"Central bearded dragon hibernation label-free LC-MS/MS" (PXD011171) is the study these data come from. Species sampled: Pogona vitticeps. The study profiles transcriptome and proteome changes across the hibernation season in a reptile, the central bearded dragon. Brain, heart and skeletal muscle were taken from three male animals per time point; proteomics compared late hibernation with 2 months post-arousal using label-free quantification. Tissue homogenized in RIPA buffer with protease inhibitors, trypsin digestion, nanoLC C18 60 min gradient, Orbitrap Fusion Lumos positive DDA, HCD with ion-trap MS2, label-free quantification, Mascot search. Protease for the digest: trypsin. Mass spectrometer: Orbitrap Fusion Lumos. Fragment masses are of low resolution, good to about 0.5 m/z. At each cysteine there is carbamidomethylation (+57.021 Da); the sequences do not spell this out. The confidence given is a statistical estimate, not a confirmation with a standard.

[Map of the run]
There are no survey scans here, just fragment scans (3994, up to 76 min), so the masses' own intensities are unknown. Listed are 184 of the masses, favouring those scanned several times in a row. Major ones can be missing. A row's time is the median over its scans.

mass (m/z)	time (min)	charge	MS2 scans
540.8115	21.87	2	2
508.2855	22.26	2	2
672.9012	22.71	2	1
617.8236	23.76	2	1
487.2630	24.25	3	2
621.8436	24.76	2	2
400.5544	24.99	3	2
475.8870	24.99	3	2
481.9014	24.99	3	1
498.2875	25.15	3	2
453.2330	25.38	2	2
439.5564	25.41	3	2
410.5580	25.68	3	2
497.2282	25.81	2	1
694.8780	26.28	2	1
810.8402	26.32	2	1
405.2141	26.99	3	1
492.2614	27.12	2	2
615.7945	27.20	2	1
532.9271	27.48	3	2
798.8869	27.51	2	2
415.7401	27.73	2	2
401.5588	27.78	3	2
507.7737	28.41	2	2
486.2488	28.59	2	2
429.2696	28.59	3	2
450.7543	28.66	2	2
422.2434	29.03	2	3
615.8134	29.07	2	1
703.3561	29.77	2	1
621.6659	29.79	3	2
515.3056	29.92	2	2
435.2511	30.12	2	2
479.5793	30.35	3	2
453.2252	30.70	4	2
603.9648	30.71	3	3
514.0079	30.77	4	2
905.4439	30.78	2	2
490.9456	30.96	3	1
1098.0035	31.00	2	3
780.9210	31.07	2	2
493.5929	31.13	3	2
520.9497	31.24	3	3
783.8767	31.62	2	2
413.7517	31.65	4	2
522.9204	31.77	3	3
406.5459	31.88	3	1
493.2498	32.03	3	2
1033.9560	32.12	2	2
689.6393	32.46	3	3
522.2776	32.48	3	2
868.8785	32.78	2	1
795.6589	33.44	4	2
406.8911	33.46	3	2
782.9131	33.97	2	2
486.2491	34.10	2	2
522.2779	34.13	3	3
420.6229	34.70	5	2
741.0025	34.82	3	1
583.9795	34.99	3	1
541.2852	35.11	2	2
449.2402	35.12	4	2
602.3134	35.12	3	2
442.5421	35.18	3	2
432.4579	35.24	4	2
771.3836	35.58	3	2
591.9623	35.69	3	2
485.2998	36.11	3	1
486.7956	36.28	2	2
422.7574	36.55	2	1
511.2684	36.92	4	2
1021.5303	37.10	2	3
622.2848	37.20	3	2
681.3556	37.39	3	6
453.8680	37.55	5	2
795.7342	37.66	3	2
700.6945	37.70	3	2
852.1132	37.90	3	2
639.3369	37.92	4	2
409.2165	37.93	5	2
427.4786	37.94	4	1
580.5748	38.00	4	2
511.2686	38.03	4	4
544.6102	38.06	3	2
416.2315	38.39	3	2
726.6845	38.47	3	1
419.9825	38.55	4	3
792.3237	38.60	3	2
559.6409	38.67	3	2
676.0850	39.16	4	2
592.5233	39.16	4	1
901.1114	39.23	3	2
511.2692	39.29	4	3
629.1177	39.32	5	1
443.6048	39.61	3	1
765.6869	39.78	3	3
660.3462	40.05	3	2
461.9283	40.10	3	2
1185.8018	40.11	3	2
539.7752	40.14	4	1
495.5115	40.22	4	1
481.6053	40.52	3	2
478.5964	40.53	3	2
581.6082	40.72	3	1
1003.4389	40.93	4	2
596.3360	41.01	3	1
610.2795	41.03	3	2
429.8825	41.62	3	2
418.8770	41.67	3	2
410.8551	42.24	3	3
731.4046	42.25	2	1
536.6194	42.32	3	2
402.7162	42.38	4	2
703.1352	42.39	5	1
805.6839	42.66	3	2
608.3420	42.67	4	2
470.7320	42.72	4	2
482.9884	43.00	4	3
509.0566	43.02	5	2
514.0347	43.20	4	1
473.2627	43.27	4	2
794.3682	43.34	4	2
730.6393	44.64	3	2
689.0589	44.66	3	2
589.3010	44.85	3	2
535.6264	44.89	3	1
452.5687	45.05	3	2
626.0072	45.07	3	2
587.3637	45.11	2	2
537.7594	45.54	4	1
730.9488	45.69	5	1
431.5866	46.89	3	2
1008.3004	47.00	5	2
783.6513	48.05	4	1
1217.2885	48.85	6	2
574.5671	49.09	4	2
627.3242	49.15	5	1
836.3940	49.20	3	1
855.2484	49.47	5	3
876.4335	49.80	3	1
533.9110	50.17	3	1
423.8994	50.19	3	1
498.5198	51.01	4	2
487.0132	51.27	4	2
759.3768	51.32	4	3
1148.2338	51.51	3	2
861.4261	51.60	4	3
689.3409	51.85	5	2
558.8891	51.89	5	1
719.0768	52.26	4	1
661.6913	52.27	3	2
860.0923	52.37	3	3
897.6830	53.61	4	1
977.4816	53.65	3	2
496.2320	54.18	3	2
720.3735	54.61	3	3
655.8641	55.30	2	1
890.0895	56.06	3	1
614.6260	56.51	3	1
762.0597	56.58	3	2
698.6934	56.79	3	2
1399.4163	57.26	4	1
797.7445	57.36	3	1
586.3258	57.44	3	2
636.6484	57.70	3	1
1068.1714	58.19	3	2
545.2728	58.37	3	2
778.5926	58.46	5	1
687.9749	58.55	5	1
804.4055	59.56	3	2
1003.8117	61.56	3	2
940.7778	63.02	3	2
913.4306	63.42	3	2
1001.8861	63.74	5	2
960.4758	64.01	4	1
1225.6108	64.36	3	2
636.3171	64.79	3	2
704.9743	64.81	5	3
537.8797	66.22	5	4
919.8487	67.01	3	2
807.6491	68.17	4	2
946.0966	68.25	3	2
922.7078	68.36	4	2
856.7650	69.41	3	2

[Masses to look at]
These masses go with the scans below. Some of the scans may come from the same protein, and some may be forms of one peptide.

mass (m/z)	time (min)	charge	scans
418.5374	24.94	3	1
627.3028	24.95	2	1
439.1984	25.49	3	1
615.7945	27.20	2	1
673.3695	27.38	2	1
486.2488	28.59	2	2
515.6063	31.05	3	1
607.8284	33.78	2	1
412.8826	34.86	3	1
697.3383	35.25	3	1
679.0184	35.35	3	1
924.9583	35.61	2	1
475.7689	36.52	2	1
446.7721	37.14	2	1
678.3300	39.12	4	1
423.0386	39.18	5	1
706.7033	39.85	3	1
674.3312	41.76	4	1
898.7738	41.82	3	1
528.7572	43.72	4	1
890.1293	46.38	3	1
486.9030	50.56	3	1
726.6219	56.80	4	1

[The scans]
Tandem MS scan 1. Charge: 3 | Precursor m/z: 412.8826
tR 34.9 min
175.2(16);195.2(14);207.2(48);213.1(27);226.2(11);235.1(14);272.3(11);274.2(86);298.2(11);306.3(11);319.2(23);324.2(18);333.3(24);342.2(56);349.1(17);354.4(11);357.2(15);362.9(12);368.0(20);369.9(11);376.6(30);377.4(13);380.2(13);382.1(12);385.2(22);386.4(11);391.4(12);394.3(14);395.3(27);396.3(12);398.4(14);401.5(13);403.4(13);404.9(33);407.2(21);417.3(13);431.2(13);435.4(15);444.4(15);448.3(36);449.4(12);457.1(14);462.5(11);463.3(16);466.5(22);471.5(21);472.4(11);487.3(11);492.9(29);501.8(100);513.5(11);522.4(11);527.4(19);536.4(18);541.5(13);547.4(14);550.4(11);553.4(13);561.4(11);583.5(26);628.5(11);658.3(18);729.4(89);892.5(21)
Peaks accounted for: 175.2 (y1), 207.2 (a2), 235.1 (b2), 274.2 (y2), 407.2 (p-H2O+++), 466.5 (y8++), 501.8 (y9++), 547.4 (y5), 583.5 (y10++)
Top hit: AYAVERTGDVR
ID confidence: 99%

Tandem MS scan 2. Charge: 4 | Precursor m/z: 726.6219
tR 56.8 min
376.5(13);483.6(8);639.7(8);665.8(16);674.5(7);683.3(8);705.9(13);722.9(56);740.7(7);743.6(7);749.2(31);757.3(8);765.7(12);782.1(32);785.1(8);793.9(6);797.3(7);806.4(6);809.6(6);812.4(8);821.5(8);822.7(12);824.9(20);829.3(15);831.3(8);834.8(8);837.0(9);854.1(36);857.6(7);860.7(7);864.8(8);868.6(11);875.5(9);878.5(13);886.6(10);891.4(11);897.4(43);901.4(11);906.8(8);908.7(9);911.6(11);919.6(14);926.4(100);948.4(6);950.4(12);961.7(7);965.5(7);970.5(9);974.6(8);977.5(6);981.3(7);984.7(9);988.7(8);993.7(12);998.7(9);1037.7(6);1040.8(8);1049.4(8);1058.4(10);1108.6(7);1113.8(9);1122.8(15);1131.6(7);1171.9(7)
Peaks accounted for: 674.5 (y10++), 705.9 (b14-H2O++ or y18+++), 749.2 (y19+++), 782.1 (y20+++), 824.9 (y21+++), 854.1 (y22+++), 901.4 (b8-NH3), 948.4 (y7-NH3), 965.5 (y7), 984.7 (y17-H2O++), 993.7 (y17++), 1058.4 (y18++), 1122.8 (y19++), 1131.6 (b11)
Top hit: KSESEVEEAAAIIAQRPENPREFFR
ID confidence: 90%

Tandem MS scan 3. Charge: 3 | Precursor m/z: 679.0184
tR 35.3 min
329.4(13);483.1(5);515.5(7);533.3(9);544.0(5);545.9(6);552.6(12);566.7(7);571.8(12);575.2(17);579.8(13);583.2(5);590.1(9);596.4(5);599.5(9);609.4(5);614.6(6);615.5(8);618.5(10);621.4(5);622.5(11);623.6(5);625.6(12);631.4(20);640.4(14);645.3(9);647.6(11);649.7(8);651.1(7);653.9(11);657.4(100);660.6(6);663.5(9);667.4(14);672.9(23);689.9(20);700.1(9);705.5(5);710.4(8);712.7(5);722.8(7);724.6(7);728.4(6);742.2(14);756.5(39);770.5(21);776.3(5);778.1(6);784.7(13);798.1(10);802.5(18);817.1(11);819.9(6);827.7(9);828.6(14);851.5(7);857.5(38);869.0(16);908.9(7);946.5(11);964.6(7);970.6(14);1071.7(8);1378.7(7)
Peaks accounted for: 329.4 (y5++), 483.1 (b9++), 533.3 (b10++ or a5), 590.1 (b11++), 631.4 (b6-NH3 or b12-H2O++), 640.4 (b12++ or y5-NH3), 657.4 (y5), 689.9 (b13++), 756.5 (y6), 776.3 (b7), 802.5 (y14++), 857.5 (y7), 946.5 (b9-H2O), 964.6 (b9), 970.6 (y8), 1071.7 (y9), 1378.7 (b13)
Top hit: SSTRESKSTTLTVPEQQR
ID confidence: 90%

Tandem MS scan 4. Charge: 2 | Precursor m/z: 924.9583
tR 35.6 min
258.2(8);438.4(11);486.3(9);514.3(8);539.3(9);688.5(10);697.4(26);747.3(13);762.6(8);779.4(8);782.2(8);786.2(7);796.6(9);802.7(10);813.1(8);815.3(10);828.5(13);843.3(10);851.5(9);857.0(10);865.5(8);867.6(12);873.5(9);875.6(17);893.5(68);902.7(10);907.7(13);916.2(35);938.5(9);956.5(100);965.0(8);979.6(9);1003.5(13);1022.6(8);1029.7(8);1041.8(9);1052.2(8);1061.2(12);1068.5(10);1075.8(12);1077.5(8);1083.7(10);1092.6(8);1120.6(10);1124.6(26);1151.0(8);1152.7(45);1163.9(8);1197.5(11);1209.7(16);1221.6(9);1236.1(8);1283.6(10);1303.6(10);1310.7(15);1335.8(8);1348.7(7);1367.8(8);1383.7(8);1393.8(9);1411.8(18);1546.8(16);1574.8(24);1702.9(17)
Peaks accounted for: 258.2 (y2-NH3), 438.4 (y3 or y8-H2O++), 486.3 (a4), 514.3 (b4), 539.3 (y4), 697.4 (y6), 796.6 (y7), 828.5 (b7), 875.6 (y8-H2O), 893.5 (y8), 916.2 (p-H2O++), 938.5 (b8-H2O), 956.5 (b8), 1092.6 (y10), 1152.7 (b10), 1209.7 (b11), 1310.7 (b12), 1335.8 (y12), 1383.7 (a13), 1393.8 (b13-H2O), 1411.8 (b13), 1546.8 (a14), 1574.8 (b14), 1702.9 (b15)
Top hit: LREDENAQPVGTTYQK
ID confidence: 99%

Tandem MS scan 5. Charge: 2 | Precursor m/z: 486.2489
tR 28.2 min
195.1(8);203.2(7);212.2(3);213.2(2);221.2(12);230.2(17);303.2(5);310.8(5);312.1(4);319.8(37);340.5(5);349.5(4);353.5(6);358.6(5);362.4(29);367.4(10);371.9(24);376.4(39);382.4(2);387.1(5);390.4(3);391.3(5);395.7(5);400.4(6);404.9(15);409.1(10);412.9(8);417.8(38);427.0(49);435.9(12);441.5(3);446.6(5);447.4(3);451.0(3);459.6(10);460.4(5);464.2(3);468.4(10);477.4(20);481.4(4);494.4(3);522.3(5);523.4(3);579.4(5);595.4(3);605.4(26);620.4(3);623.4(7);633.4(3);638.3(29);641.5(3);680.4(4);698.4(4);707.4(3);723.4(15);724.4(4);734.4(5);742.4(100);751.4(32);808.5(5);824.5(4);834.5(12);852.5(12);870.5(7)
Peaks accounted for: 212.2 (b2-H2O), 221.2 (y2), 230.2 (b2), 303.2 (y5++), 319.8 (b5++), 367.4 (b3 or b6-H2O++), 371.9 (y6++), 376.4 (b6++), 427.0 (b7++ or y7-H2O++), 435.9 (y7++), 477.4 (p-H2O++), 605.4 (y5), 620.4 (b5-H2O), 638.3 (b5), 723.4 (a6), 734.4 (b6-NH3), 742.4 (y6), 751.4 (b6), 824.5 (a7), 834.5 (b7-H2O), 852.5 (b7), 870.5 (y7)
Top hit: TQHRDITT
ID confidence: 99%

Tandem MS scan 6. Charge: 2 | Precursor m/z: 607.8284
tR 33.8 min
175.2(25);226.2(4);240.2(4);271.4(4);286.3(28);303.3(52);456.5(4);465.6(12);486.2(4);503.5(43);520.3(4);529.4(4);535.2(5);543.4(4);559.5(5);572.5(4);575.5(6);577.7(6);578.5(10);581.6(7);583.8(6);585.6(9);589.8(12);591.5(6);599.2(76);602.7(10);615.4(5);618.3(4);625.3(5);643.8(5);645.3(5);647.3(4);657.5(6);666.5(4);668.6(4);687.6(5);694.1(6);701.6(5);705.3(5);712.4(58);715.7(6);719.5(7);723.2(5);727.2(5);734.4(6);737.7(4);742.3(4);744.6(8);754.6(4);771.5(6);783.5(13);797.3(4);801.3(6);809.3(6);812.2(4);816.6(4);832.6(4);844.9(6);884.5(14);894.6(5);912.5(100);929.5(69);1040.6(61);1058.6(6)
Peaks accounted for: 175.2 (y1), 286.3 (b2 or y2-NH3), 303.3 (y2), 465.6 (y8++), 503.5 (y4), 543.4 (y9++), 599.2 (p-H2O++), 712.4 (b6), 719.5 (y6), 783.5 (b7), 832.6 (y7), 884.5 (a8), 894.6 (b8-H2O), 912.5 (b8), 929.5 (y8), 1040.6 (b9)
Top hit: (ac)-SRPLTDAEKR
ID confidence: 99%

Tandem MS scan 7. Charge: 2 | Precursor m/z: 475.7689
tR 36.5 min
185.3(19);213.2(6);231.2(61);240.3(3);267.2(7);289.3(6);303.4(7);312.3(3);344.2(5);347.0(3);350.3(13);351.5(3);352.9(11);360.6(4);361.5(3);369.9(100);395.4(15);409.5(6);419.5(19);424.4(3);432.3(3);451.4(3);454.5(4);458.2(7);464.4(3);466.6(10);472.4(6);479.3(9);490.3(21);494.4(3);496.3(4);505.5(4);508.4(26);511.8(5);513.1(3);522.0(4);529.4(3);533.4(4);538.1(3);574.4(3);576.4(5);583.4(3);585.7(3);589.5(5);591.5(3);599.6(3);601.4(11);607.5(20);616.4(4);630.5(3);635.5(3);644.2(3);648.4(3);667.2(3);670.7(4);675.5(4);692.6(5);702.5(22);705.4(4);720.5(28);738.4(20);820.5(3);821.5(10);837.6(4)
Peaks accounted for: 185.3 (a2), 213.2 (b2), 231.2 (y2), 344.2 (y3), 350.3 (b3), 351.5 (b3 iso1), 369.9 (y6++), 419.5 (y7++), 451.4 (a4), 466.6 (p-H2O++), 472.4 (y4), 479.3 (b4), 583.4 (y5-H2O), 589.5 (b5-H2O), 601.4 (y5), 607.5 (b5), 692.6 (a6), 702.5 (b6-H2O), 720.5 (b6 or y6-H2O), 738.4 (y6), 820.5 (y7-NH3), 837.6 (y7)
Top hit: LVHEKIPD
ID confidence: 99%

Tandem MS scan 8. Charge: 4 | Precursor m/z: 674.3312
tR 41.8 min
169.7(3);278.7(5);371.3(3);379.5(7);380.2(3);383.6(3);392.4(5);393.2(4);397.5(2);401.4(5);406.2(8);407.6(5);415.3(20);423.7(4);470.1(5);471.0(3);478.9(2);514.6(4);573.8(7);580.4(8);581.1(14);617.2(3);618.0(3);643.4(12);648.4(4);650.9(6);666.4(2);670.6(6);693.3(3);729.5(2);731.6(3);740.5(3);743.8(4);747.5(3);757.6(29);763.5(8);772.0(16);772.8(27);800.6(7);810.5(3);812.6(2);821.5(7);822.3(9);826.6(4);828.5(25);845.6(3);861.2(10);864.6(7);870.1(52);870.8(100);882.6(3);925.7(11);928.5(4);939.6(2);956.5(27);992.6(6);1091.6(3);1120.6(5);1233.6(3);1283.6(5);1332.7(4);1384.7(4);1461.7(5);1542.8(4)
Relative to scan 4, this peptide measures about 845.39 Da heavier. The peaks in common include that scan's b7 and b8. Shifted by that mass: scan 4's y4 to 1384.7 (y12 here), y6 to 1542.8 (y14 here).
Peaks accounted for: 478.9 (b8++), 580.4 (y16+++), 643.4 (b5), 648.4 (y6), 729.5 (a6), 740.5 (b6-NH3), 757.6 (b6), 763.5 (y7), 772.0 (y14++), 810.5 (b7-H2O), 812.6 (y15-H2O++), 821.5 (y15++), 828.5 (b7), 861.2 (y16-H2O++ or y23+++), 864.6 (y8), 870.1 (y16++), 939.6 (b8-NH3), 956.5 (b8), 992.6 (y9), 1120.6 (y10), 1283.6 (y11), 1384.7 (y12), 1542.8 (y14)
Top hit: LREDENAQPVGTTYQKTDAAVEMK
ID confidence: 99%

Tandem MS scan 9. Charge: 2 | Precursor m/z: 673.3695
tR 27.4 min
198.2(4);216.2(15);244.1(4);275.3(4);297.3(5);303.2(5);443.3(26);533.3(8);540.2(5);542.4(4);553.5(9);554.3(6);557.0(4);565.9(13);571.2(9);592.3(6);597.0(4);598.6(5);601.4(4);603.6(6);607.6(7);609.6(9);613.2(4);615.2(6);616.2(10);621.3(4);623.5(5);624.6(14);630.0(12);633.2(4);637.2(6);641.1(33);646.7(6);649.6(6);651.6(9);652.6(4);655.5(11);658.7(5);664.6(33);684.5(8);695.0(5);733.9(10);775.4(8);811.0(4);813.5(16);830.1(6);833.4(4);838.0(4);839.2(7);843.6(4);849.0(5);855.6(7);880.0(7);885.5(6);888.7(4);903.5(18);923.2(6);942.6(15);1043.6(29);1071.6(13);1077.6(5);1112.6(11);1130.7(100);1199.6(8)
Peaks accounted for: 198.2 (b2-H2O), 216.2 (b2), 303.2 (b3), 443.3 (y4), 533.3 (b5), 553.5 (y5-H2O), 565.9 (y10++), 571.2 (y5), 630.0 (y11++), 664.6 (p-H2O++), 684.5 (y6), 775.4 (b7), 813.5 (y7), 885.5 (b8-H2O), 903.5 (b8), 942.6 (y8), 1043.6 (y9), 1071.6 (b10), 1112.6 (y10-H2O), 1130.7 (y10), 1199.6 (b11)
Top hit: SKSTEEIQPAKK
ID confidence: 99%

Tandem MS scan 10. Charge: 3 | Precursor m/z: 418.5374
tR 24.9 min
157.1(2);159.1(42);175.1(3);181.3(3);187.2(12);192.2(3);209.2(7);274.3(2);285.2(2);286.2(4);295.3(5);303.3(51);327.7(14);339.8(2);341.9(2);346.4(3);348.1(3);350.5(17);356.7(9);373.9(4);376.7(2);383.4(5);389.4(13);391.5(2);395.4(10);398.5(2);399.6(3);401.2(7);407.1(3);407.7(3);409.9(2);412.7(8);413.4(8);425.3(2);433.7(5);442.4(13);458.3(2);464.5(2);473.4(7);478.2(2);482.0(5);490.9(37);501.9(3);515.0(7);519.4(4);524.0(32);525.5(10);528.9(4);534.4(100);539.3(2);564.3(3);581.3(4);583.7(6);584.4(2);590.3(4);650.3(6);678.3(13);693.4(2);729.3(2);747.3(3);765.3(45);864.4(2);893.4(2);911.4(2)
Peaks accounted for: 159.1 (a2), 175.1 (y1), 187.2 (b2), 285.2 (y2-H2O), 303.3 (y2), 327.7 (y8+++), 350.5 (y9-H2O+++), 356.7 (y9+++), 373.9 (y6++), 442.4 (y7++), 490.9 (y8++), 525.5 (y9-H2O++), 534.4 (y9++), 590.3 (y5)
Top hit: SVSPHRGDDQR
ID confidence: 99%

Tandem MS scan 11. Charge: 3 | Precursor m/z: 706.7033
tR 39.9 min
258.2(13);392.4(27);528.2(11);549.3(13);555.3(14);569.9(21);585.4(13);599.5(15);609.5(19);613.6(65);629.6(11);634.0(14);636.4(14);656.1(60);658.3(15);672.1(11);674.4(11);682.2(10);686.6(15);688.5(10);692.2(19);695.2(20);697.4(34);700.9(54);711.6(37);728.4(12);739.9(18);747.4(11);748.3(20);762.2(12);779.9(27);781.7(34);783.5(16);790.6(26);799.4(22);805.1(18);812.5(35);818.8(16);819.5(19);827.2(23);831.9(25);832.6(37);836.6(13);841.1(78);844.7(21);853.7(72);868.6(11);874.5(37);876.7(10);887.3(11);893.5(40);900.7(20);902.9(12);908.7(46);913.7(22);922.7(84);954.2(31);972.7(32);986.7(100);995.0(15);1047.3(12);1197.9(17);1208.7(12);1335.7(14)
Compared with scan 4, this peptide measures about 269.19 Da heavier. Shared peaks include scan 4's y6, y8 and y12. Moved by the same mass: that scan's b4 to 783.5 (b6 here).
Peaks accounted for: 258.2 (y2-NH3), 392.4 (b6++), 549.3 (b9++), 613.6 (b10++), 658.3 (b17+++), 697.4 (y6), 700.9 (p-H2O+++), 711.6 (b12++), 739.9 (b13++), 783.5 (b6), 790.6 (y14++ or b14++), 841.1 (b15++), 868.6 (y15++), 893.5 (y8), 913.7 (b16-H2O++), 922.7 (b16++), 986.7 (b17++), 1335.7 (y12)
Top hit: LRLREDENAQPVGTTYQK
ID confidence: 99%

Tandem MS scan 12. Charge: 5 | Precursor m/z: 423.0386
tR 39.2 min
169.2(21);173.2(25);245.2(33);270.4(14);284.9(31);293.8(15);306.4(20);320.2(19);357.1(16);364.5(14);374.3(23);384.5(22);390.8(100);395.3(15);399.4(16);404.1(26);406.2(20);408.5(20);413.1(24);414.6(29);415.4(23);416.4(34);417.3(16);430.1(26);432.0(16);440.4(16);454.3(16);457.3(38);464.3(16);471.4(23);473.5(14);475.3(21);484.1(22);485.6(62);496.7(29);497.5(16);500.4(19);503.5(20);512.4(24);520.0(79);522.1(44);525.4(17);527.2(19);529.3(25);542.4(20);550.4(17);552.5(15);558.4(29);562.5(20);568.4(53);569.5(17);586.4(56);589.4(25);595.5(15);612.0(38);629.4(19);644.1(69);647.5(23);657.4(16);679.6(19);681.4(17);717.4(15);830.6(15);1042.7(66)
Peaks accounted for: -
Top hit: no reliable match

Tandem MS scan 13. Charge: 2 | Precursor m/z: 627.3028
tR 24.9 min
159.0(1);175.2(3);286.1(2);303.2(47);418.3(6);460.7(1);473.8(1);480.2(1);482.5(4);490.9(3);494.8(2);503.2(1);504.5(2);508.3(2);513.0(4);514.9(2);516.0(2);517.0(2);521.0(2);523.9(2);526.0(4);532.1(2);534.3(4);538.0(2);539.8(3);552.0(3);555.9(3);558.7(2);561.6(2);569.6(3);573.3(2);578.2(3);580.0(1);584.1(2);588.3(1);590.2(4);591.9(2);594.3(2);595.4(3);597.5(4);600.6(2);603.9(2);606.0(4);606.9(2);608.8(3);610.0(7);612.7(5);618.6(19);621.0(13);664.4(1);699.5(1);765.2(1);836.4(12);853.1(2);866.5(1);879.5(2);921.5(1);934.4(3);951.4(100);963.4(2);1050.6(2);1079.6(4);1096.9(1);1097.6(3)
Same neutral mass as scan 10, at another charge and at about the same time. Shared peaks include that scan's y1, y2, y5, y8++ and y9++.
Peaks accounted for: 175.2 (y1), 303.2 (y2), 418.3 (y3), 490.9 (y8++), 508.3 (b5), 534.3 (y9++), 573.3 (y5-NH3), 590.2 (y5), 618.6 (p-H2O++), 664.4 (b6), 836.4 (b8), 934.4 (b9-NH3), 951.4 (b9), 1079.6 (b10)
Top hit: SVSPHRGDDQR
ID confidence: 99%

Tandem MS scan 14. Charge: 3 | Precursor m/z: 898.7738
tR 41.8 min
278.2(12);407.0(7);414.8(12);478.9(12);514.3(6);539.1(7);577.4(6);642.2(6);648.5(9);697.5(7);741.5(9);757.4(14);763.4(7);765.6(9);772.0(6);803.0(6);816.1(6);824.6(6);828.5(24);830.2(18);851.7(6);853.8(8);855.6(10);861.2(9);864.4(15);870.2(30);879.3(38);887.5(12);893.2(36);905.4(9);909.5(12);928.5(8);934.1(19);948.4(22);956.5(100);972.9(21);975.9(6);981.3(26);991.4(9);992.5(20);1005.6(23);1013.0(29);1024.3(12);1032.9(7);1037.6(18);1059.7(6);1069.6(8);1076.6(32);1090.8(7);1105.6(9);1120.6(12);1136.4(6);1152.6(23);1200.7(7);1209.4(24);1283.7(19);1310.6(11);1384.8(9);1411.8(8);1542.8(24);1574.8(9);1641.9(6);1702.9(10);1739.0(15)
Same neutral mass as scan 8, in a different charge state and at about the same time. Shared peaks include that scan's y8, y9, y10, y11, y12, y14, y14++ and y16++.
Peaks accounted for: 278.2 (y2), 414.8 (b7++), 478.9 (b8++), 514.3 (b4), 577.4 (y5), 648.5 (y6), 697.5 (b13-H2O++), 757.4 (b6), 763.4 (y7), 772.0 (y14++), 828.5 (b7), 861.2 (y16-H2O++ or y23+++), 864.4 (y8), 870.2 (y16++), 893.2 (p-H2O+++), 928.5 (a8), 934.1 (y17++), 956.5 (b8), 992.5 (y9), 1024.3 (b18++), 1059.7 (b19++), 1120.6 (y10), 1152.6 (b10), 1209.4 (b22++), 1283.7 (y11), 1310.6 (b12), 1384.8 (y12), 1411.8 (b13), 1542.8 (y14), 1574.8 (b14), 1641.9 (y15), 1702.9 (b15), 1739.0 (y16)
Top hit: LREDENAQPVGTTYQKTDAAVEMK
ID confidence: 99%

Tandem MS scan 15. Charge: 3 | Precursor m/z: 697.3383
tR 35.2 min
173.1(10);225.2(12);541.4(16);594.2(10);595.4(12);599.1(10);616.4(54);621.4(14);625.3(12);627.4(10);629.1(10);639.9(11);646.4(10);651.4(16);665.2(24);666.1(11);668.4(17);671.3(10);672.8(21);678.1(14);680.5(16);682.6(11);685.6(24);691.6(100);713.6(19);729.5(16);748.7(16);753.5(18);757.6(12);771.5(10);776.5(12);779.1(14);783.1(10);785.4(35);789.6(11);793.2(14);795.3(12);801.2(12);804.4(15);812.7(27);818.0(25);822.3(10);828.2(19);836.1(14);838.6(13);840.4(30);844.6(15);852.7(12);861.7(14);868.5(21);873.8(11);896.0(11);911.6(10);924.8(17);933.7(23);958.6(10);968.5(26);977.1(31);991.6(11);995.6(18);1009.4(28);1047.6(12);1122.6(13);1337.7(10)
Peaks accounted for: 225.2 (b2), 541.4 (y9++), 594.2 (b5), 599.1 (y10++), 616.4 (y5), 665.2 (b6), 666.1 (b6 iso1), 691.6 (p-H2O+++), 713.6 (y12++), 753.5 (y6), 840.4 (y7), 933.7 (y16++), 958.6 (b17++), 968.5 (y8), 977.1 (y17++), 1009.4 (b9), 1122.6 (b10), 1337.7 (b12)
Top hit: HSQLQATQDIQSHPDTQR
ID confidence: 99%

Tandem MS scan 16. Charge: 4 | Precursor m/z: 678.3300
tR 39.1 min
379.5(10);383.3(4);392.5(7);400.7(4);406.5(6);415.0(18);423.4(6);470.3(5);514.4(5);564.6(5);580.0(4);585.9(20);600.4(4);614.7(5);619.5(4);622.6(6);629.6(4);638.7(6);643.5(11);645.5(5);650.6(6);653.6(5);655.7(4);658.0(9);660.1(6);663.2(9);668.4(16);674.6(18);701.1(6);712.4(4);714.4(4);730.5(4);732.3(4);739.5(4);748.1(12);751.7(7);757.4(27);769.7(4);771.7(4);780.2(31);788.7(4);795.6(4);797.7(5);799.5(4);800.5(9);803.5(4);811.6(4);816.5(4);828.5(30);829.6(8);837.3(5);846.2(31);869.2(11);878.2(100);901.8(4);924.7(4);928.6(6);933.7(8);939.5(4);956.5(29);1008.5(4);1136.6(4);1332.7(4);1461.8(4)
Against scan 14, the neutral mass is about 15.99 Da heavier. Recurring here: that scan's b4, b6, b7, b7++ and b8. Moved by the same mass, divided by the ion's charge: scan 14's y9 to 1008.5, y10 to 1136.6, y14++ to 780.2, y16++ to 878.2.
Peaks accounted for: 379.5 (b6++), 415.0 (b7++), 423.4 (y3), 514.4 (b4), 585.9 (y16+++), 643.5 (b5), 739.5 (b6-H2O), 751.7 (y13++), 757.4 (b6), 780.2 (y14++), 800.5 (a7 or b22-H2O+++), 828.5 (b7), 869.2 (y16-H2O++), 878.2 (y16++), 939.5 (b8-NH3), 956.5 (b8), 1008.5 (y9), 1136.6 (y10)
Top hit: LREDENAQPVGTTYQKTDAAVEM(ox)K
ID confidence: 99%

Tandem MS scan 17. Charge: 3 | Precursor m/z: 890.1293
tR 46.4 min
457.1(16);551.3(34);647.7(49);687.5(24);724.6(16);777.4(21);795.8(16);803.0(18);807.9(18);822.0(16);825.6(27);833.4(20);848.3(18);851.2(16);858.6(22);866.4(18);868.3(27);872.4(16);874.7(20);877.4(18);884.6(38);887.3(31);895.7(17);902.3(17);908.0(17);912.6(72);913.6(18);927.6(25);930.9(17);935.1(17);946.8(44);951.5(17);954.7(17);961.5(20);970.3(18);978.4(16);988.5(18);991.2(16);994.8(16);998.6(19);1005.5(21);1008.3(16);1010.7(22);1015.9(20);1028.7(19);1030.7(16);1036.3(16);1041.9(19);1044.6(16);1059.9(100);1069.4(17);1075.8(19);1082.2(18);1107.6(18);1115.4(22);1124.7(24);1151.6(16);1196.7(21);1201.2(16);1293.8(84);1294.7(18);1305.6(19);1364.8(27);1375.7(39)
Peaks accounted for: 551.3 (b5), 647.7 (y13++), 687.5 (y6), 777.4 (b7), 912.6 (y8), 913.6 (y8 iso1), 927.6 (b19++), 946.8 (y19++), 961.5 (b9), 1059.9 (y21++), 1196.7 (y12), 1293.8 (y13), 1294.7 (y13 iso1), 1364.8 (y14), 1375.7 (b13)
Top hit: AVNHEPEPSTLEAPGGGIPKSPSQLR
ID confidence: 99%

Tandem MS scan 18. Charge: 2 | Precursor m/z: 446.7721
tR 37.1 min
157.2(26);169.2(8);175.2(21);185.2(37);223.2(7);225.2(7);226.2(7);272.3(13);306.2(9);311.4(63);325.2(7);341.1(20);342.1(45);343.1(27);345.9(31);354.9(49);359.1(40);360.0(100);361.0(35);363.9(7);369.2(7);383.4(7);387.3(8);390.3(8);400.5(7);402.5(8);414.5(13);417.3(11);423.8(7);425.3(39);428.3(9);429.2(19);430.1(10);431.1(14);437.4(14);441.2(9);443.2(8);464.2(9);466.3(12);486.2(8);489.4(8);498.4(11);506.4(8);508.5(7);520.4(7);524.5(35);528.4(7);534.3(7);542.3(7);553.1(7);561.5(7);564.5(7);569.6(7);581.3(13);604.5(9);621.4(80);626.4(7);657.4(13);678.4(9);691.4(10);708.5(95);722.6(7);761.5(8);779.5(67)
Peaks accounted for: 157.2 (a2 or y1-H2O), 175.2 (y1), 185.2 (b2), 272.3 (b3), 311.4 (y5++), 354.9 (y6++), 369.2 (b4), 390.3 (y7++), 425.3 (y3), 506.4 (y4-H2O), 524.5 (y4), 581.3 (b6), 604.5 (y5-NH3), 621.4 (y5), 691.4 (y6-NH3), 708.5 (y6), 761.5 (y7-H2O), 779.5 (y7)
Top hit: IASPVLHR
ID confidence: 98%

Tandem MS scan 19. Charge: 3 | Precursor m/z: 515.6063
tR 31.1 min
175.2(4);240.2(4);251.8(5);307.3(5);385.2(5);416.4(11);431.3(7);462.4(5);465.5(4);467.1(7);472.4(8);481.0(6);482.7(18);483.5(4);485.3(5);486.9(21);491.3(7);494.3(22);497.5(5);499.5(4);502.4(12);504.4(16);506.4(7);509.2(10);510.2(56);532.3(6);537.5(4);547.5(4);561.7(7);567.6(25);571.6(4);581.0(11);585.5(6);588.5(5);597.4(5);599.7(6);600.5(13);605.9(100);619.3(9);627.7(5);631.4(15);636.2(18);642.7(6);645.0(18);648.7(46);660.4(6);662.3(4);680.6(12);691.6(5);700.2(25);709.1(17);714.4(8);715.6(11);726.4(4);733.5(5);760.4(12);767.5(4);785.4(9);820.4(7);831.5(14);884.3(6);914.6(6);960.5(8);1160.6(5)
Peaks accounted for: 175.2 (y1), 240.2 (b2-NH3), 251.8 (y4++), 385.2 (b3), 416.4 (y7++), 431.3 (y3), 472.4 (b4), 481.0 (y8++), 485.3 (y4-NH3), 502.4 (y4), 537.5 (y9++), 581.0 (y10++), 585.5 (b5), 631.4 (y5), 645.0 (y11++), 709.1 (y12++), 714.4 (b6), 760.4 (y6), 767.5 (b7-H2O), 785.4 (b7), 831.5 (y7), 914.6 (b8), 960.5 (y8), 1160.6 (y10)
Top hit: KQQSLEAEEAKQR
ID confidence: 99%

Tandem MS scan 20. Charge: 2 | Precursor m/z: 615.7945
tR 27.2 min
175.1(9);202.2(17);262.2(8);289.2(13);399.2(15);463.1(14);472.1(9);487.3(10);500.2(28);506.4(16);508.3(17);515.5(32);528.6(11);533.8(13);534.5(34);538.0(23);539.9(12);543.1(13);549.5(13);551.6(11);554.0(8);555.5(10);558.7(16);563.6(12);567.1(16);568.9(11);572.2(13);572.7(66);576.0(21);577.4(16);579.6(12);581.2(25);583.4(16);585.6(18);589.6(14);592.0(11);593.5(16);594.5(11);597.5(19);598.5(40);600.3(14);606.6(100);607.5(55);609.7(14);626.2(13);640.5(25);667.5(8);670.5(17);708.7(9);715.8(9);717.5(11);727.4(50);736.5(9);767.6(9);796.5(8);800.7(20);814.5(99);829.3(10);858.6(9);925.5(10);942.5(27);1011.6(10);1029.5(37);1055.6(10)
Peaks accounted for: 175.1 (y1), 202.2 (b2), 262.2 (y2), 289.2 (b3), 399.2 (y3 or b4-H2O), 472.1 (y9++), 487.3 (b5-NH3), 500.2 (y4), 515.5 (y10++), 572.7 (y11++), 600.3 (b7-H2O), 606.6 (p-H2O++), 670.5 (y6), 727.4 (y7), 796.5 (y8-H2O), 814.5 (y8), 925.5 (y9-NH3), 942.5 (y9), 1011.6 (y10-H2O), 1029.5 (y10)
Top hit: SNSQSGGLTHSR
ID confidence: 99%

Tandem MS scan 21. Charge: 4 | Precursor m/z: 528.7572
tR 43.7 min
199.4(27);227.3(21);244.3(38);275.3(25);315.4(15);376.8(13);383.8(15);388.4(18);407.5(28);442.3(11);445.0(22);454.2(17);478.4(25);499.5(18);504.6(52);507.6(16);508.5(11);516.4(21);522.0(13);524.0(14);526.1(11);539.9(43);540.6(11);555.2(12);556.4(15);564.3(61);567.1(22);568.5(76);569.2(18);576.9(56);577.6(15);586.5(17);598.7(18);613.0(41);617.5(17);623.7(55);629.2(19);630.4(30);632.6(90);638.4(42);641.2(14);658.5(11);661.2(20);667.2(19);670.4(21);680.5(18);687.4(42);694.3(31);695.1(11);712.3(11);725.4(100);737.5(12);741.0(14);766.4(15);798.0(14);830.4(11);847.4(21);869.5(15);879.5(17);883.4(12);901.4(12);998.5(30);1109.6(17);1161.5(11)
Peaks accounted for: 199.4 (a2), 227.3 (b2), 244.3 (y2), 315.4 (y3), 442.3 (b8++), 445.0 (y7++), 478.4 (y4), 564.3 (b10++), 613.0 (b11++), 638.4 (y5), 670.4 (b6), 694.3 (b12++), 725.4 (y6)
Top hit: ILEADKRGEDPYSCYAPK
ID confidence: 99%

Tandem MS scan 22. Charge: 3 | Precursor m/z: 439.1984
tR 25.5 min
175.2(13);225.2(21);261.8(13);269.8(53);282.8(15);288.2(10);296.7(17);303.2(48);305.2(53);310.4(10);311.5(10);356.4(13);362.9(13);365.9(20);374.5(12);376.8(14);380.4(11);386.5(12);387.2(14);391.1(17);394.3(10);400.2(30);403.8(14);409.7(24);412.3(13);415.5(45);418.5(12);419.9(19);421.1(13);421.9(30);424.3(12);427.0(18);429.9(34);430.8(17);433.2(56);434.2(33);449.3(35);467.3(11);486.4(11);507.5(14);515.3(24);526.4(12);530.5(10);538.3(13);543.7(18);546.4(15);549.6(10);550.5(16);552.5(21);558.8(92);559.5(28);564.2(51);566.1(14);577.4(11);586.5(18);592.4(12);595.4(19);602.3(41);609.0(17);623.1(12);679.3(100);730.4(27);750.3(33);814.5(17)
Peaks accounted for: 175.2 (y1), 376.8 (b7++), 433.2 (p-H2O+++), 449.3 (y3), 467.3 (b4), 546.4 (y9++), 564.2 (y4), 679.3 (y5), 750.3 (y6)
Top hit: SHKNVADDCNR
ID confidence: 99%

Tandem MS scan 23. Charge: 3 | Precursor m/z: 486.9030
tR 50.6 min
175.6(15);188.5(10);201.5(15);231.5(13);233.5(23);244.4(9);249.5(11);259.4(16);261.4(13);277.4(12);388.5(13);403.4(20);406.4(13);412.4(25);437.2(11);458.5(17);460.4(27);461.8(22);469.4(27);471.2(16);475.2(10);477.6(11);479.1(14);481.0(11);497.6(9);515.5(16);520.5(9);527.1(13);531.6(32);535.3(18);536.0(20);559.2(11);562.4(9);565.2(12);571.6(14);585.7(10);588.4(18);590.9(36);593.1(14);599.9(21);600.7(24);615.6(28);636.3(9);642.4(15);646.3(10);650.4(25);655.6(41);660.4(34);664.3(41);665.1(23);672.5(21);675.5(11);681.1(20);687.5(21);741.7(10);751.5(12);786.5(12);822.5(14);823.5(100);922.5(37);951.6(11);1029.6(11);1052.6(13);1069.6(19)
Peaks accounted for: 403.4 (y3), 412.4 (y6++), 461.8 (y7++), 481.0 (p-H2O+++), 531.6 (y4), 535.3 (y8++), 585.7 (b9++), 590.9 (y9-H2O++), 599.9 (y9++), 636.3 (b5), 655.6 (y10-H2O++), 660.4 (y5), 664.3 (y10++), 823.5 (y6), 922.5 (y7), 1052.6 (y8-NH3), 1069.6 (y8)
Top hit: MEEFVYEKLDR
ID confidence: 99%

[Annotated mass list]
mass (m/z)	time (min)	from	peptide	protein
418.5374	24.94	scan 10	SVSPHRGDDQR	RIMS1
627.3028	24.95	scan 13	SVSPHRGDDQR	RIMS1
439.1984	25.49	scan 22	SHKNVADDCNR	SNX6
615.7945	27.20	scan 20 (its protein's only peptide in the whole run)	SNSQSGGLTHSR	TEX2 (rests on one peptide)
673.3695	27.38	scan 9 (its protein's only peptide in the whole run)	SKSTEEIQPAKK	RGS14 (rests on one peptide)
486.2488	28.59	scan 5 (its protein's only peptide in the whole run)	TQHRDITT	SNX27 (rests on one peptide)
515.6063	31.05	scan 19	KQQSLEAEEAKQR	DBN1
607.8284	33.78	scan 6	(ac)-SRPLTDAEKR	PYGM
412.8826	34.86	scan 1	AYAVERTGDVR	RIMS1
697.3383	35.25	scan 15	HSQLQATQDIQSHPDTQR	RIMS1
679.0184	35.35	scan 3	SSTRESKSTTLTVPEQQR	RIMS1
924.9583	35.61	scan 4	LREDENAQPVGTTYQK	DBN1
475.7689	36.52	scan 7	LVHEKIPD	COX5B
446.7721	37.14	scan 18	IASPVLHR	DBN1
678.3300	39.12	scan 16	LREDENAQPVGTTYQKTDAAVEM(ox)K	DBN1
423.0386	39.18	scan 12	unlabelled	-
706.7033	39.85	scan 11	LRLREDENAQPVGTTYQK	DBN1
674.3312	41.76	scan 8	LREDENAQPVGTTYQKTDAAVEMK	DBN1
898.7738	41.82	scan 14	LREDENAQPVGTTYQKTDAAVEMK	DBN1
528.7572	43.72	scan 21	ILEADKRGEDPYSCYAPK	COX5B
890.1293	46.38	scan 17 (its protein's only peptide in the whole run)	AVNHEPEPSTLEAPGGGIPKSPSQLR	BIN1 (rests on one peptide)
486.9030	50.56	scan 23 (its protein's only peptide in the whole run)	MEEFVYEKLDR	SH3GLB1 (rests on one peptide)
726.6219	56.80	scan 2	KSESEVEEAAAIIAQRPENPREFFR	DBN1

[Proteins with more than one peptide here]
- Scans 1, 3, 10, 13 and 15: 4 peptides of Regulating synaptic membrane exocytosis protein 1 isoform X1 (RIMS1, A0ABM5GDQ8). These scans cover residues 412-440, 960-977 and 985-995 of its 1810 residues.
- Scans 2, 4, 8, 11, 14, 16, 18 and 19: 6 peptides of Drebrin isoform X1 (DBN1, A0ABM5FKS5). These scans cover residues 140-173, 238-250 and 271-295 of its 718 residues.
- Scans 7 and 21: 2 peptides of Cytochrome c oxidase subunit 5B, mitochondrial (COX5B, A0ABM5G0W0). These scans cover residues 51-68 and 122-129 of its 129 residues.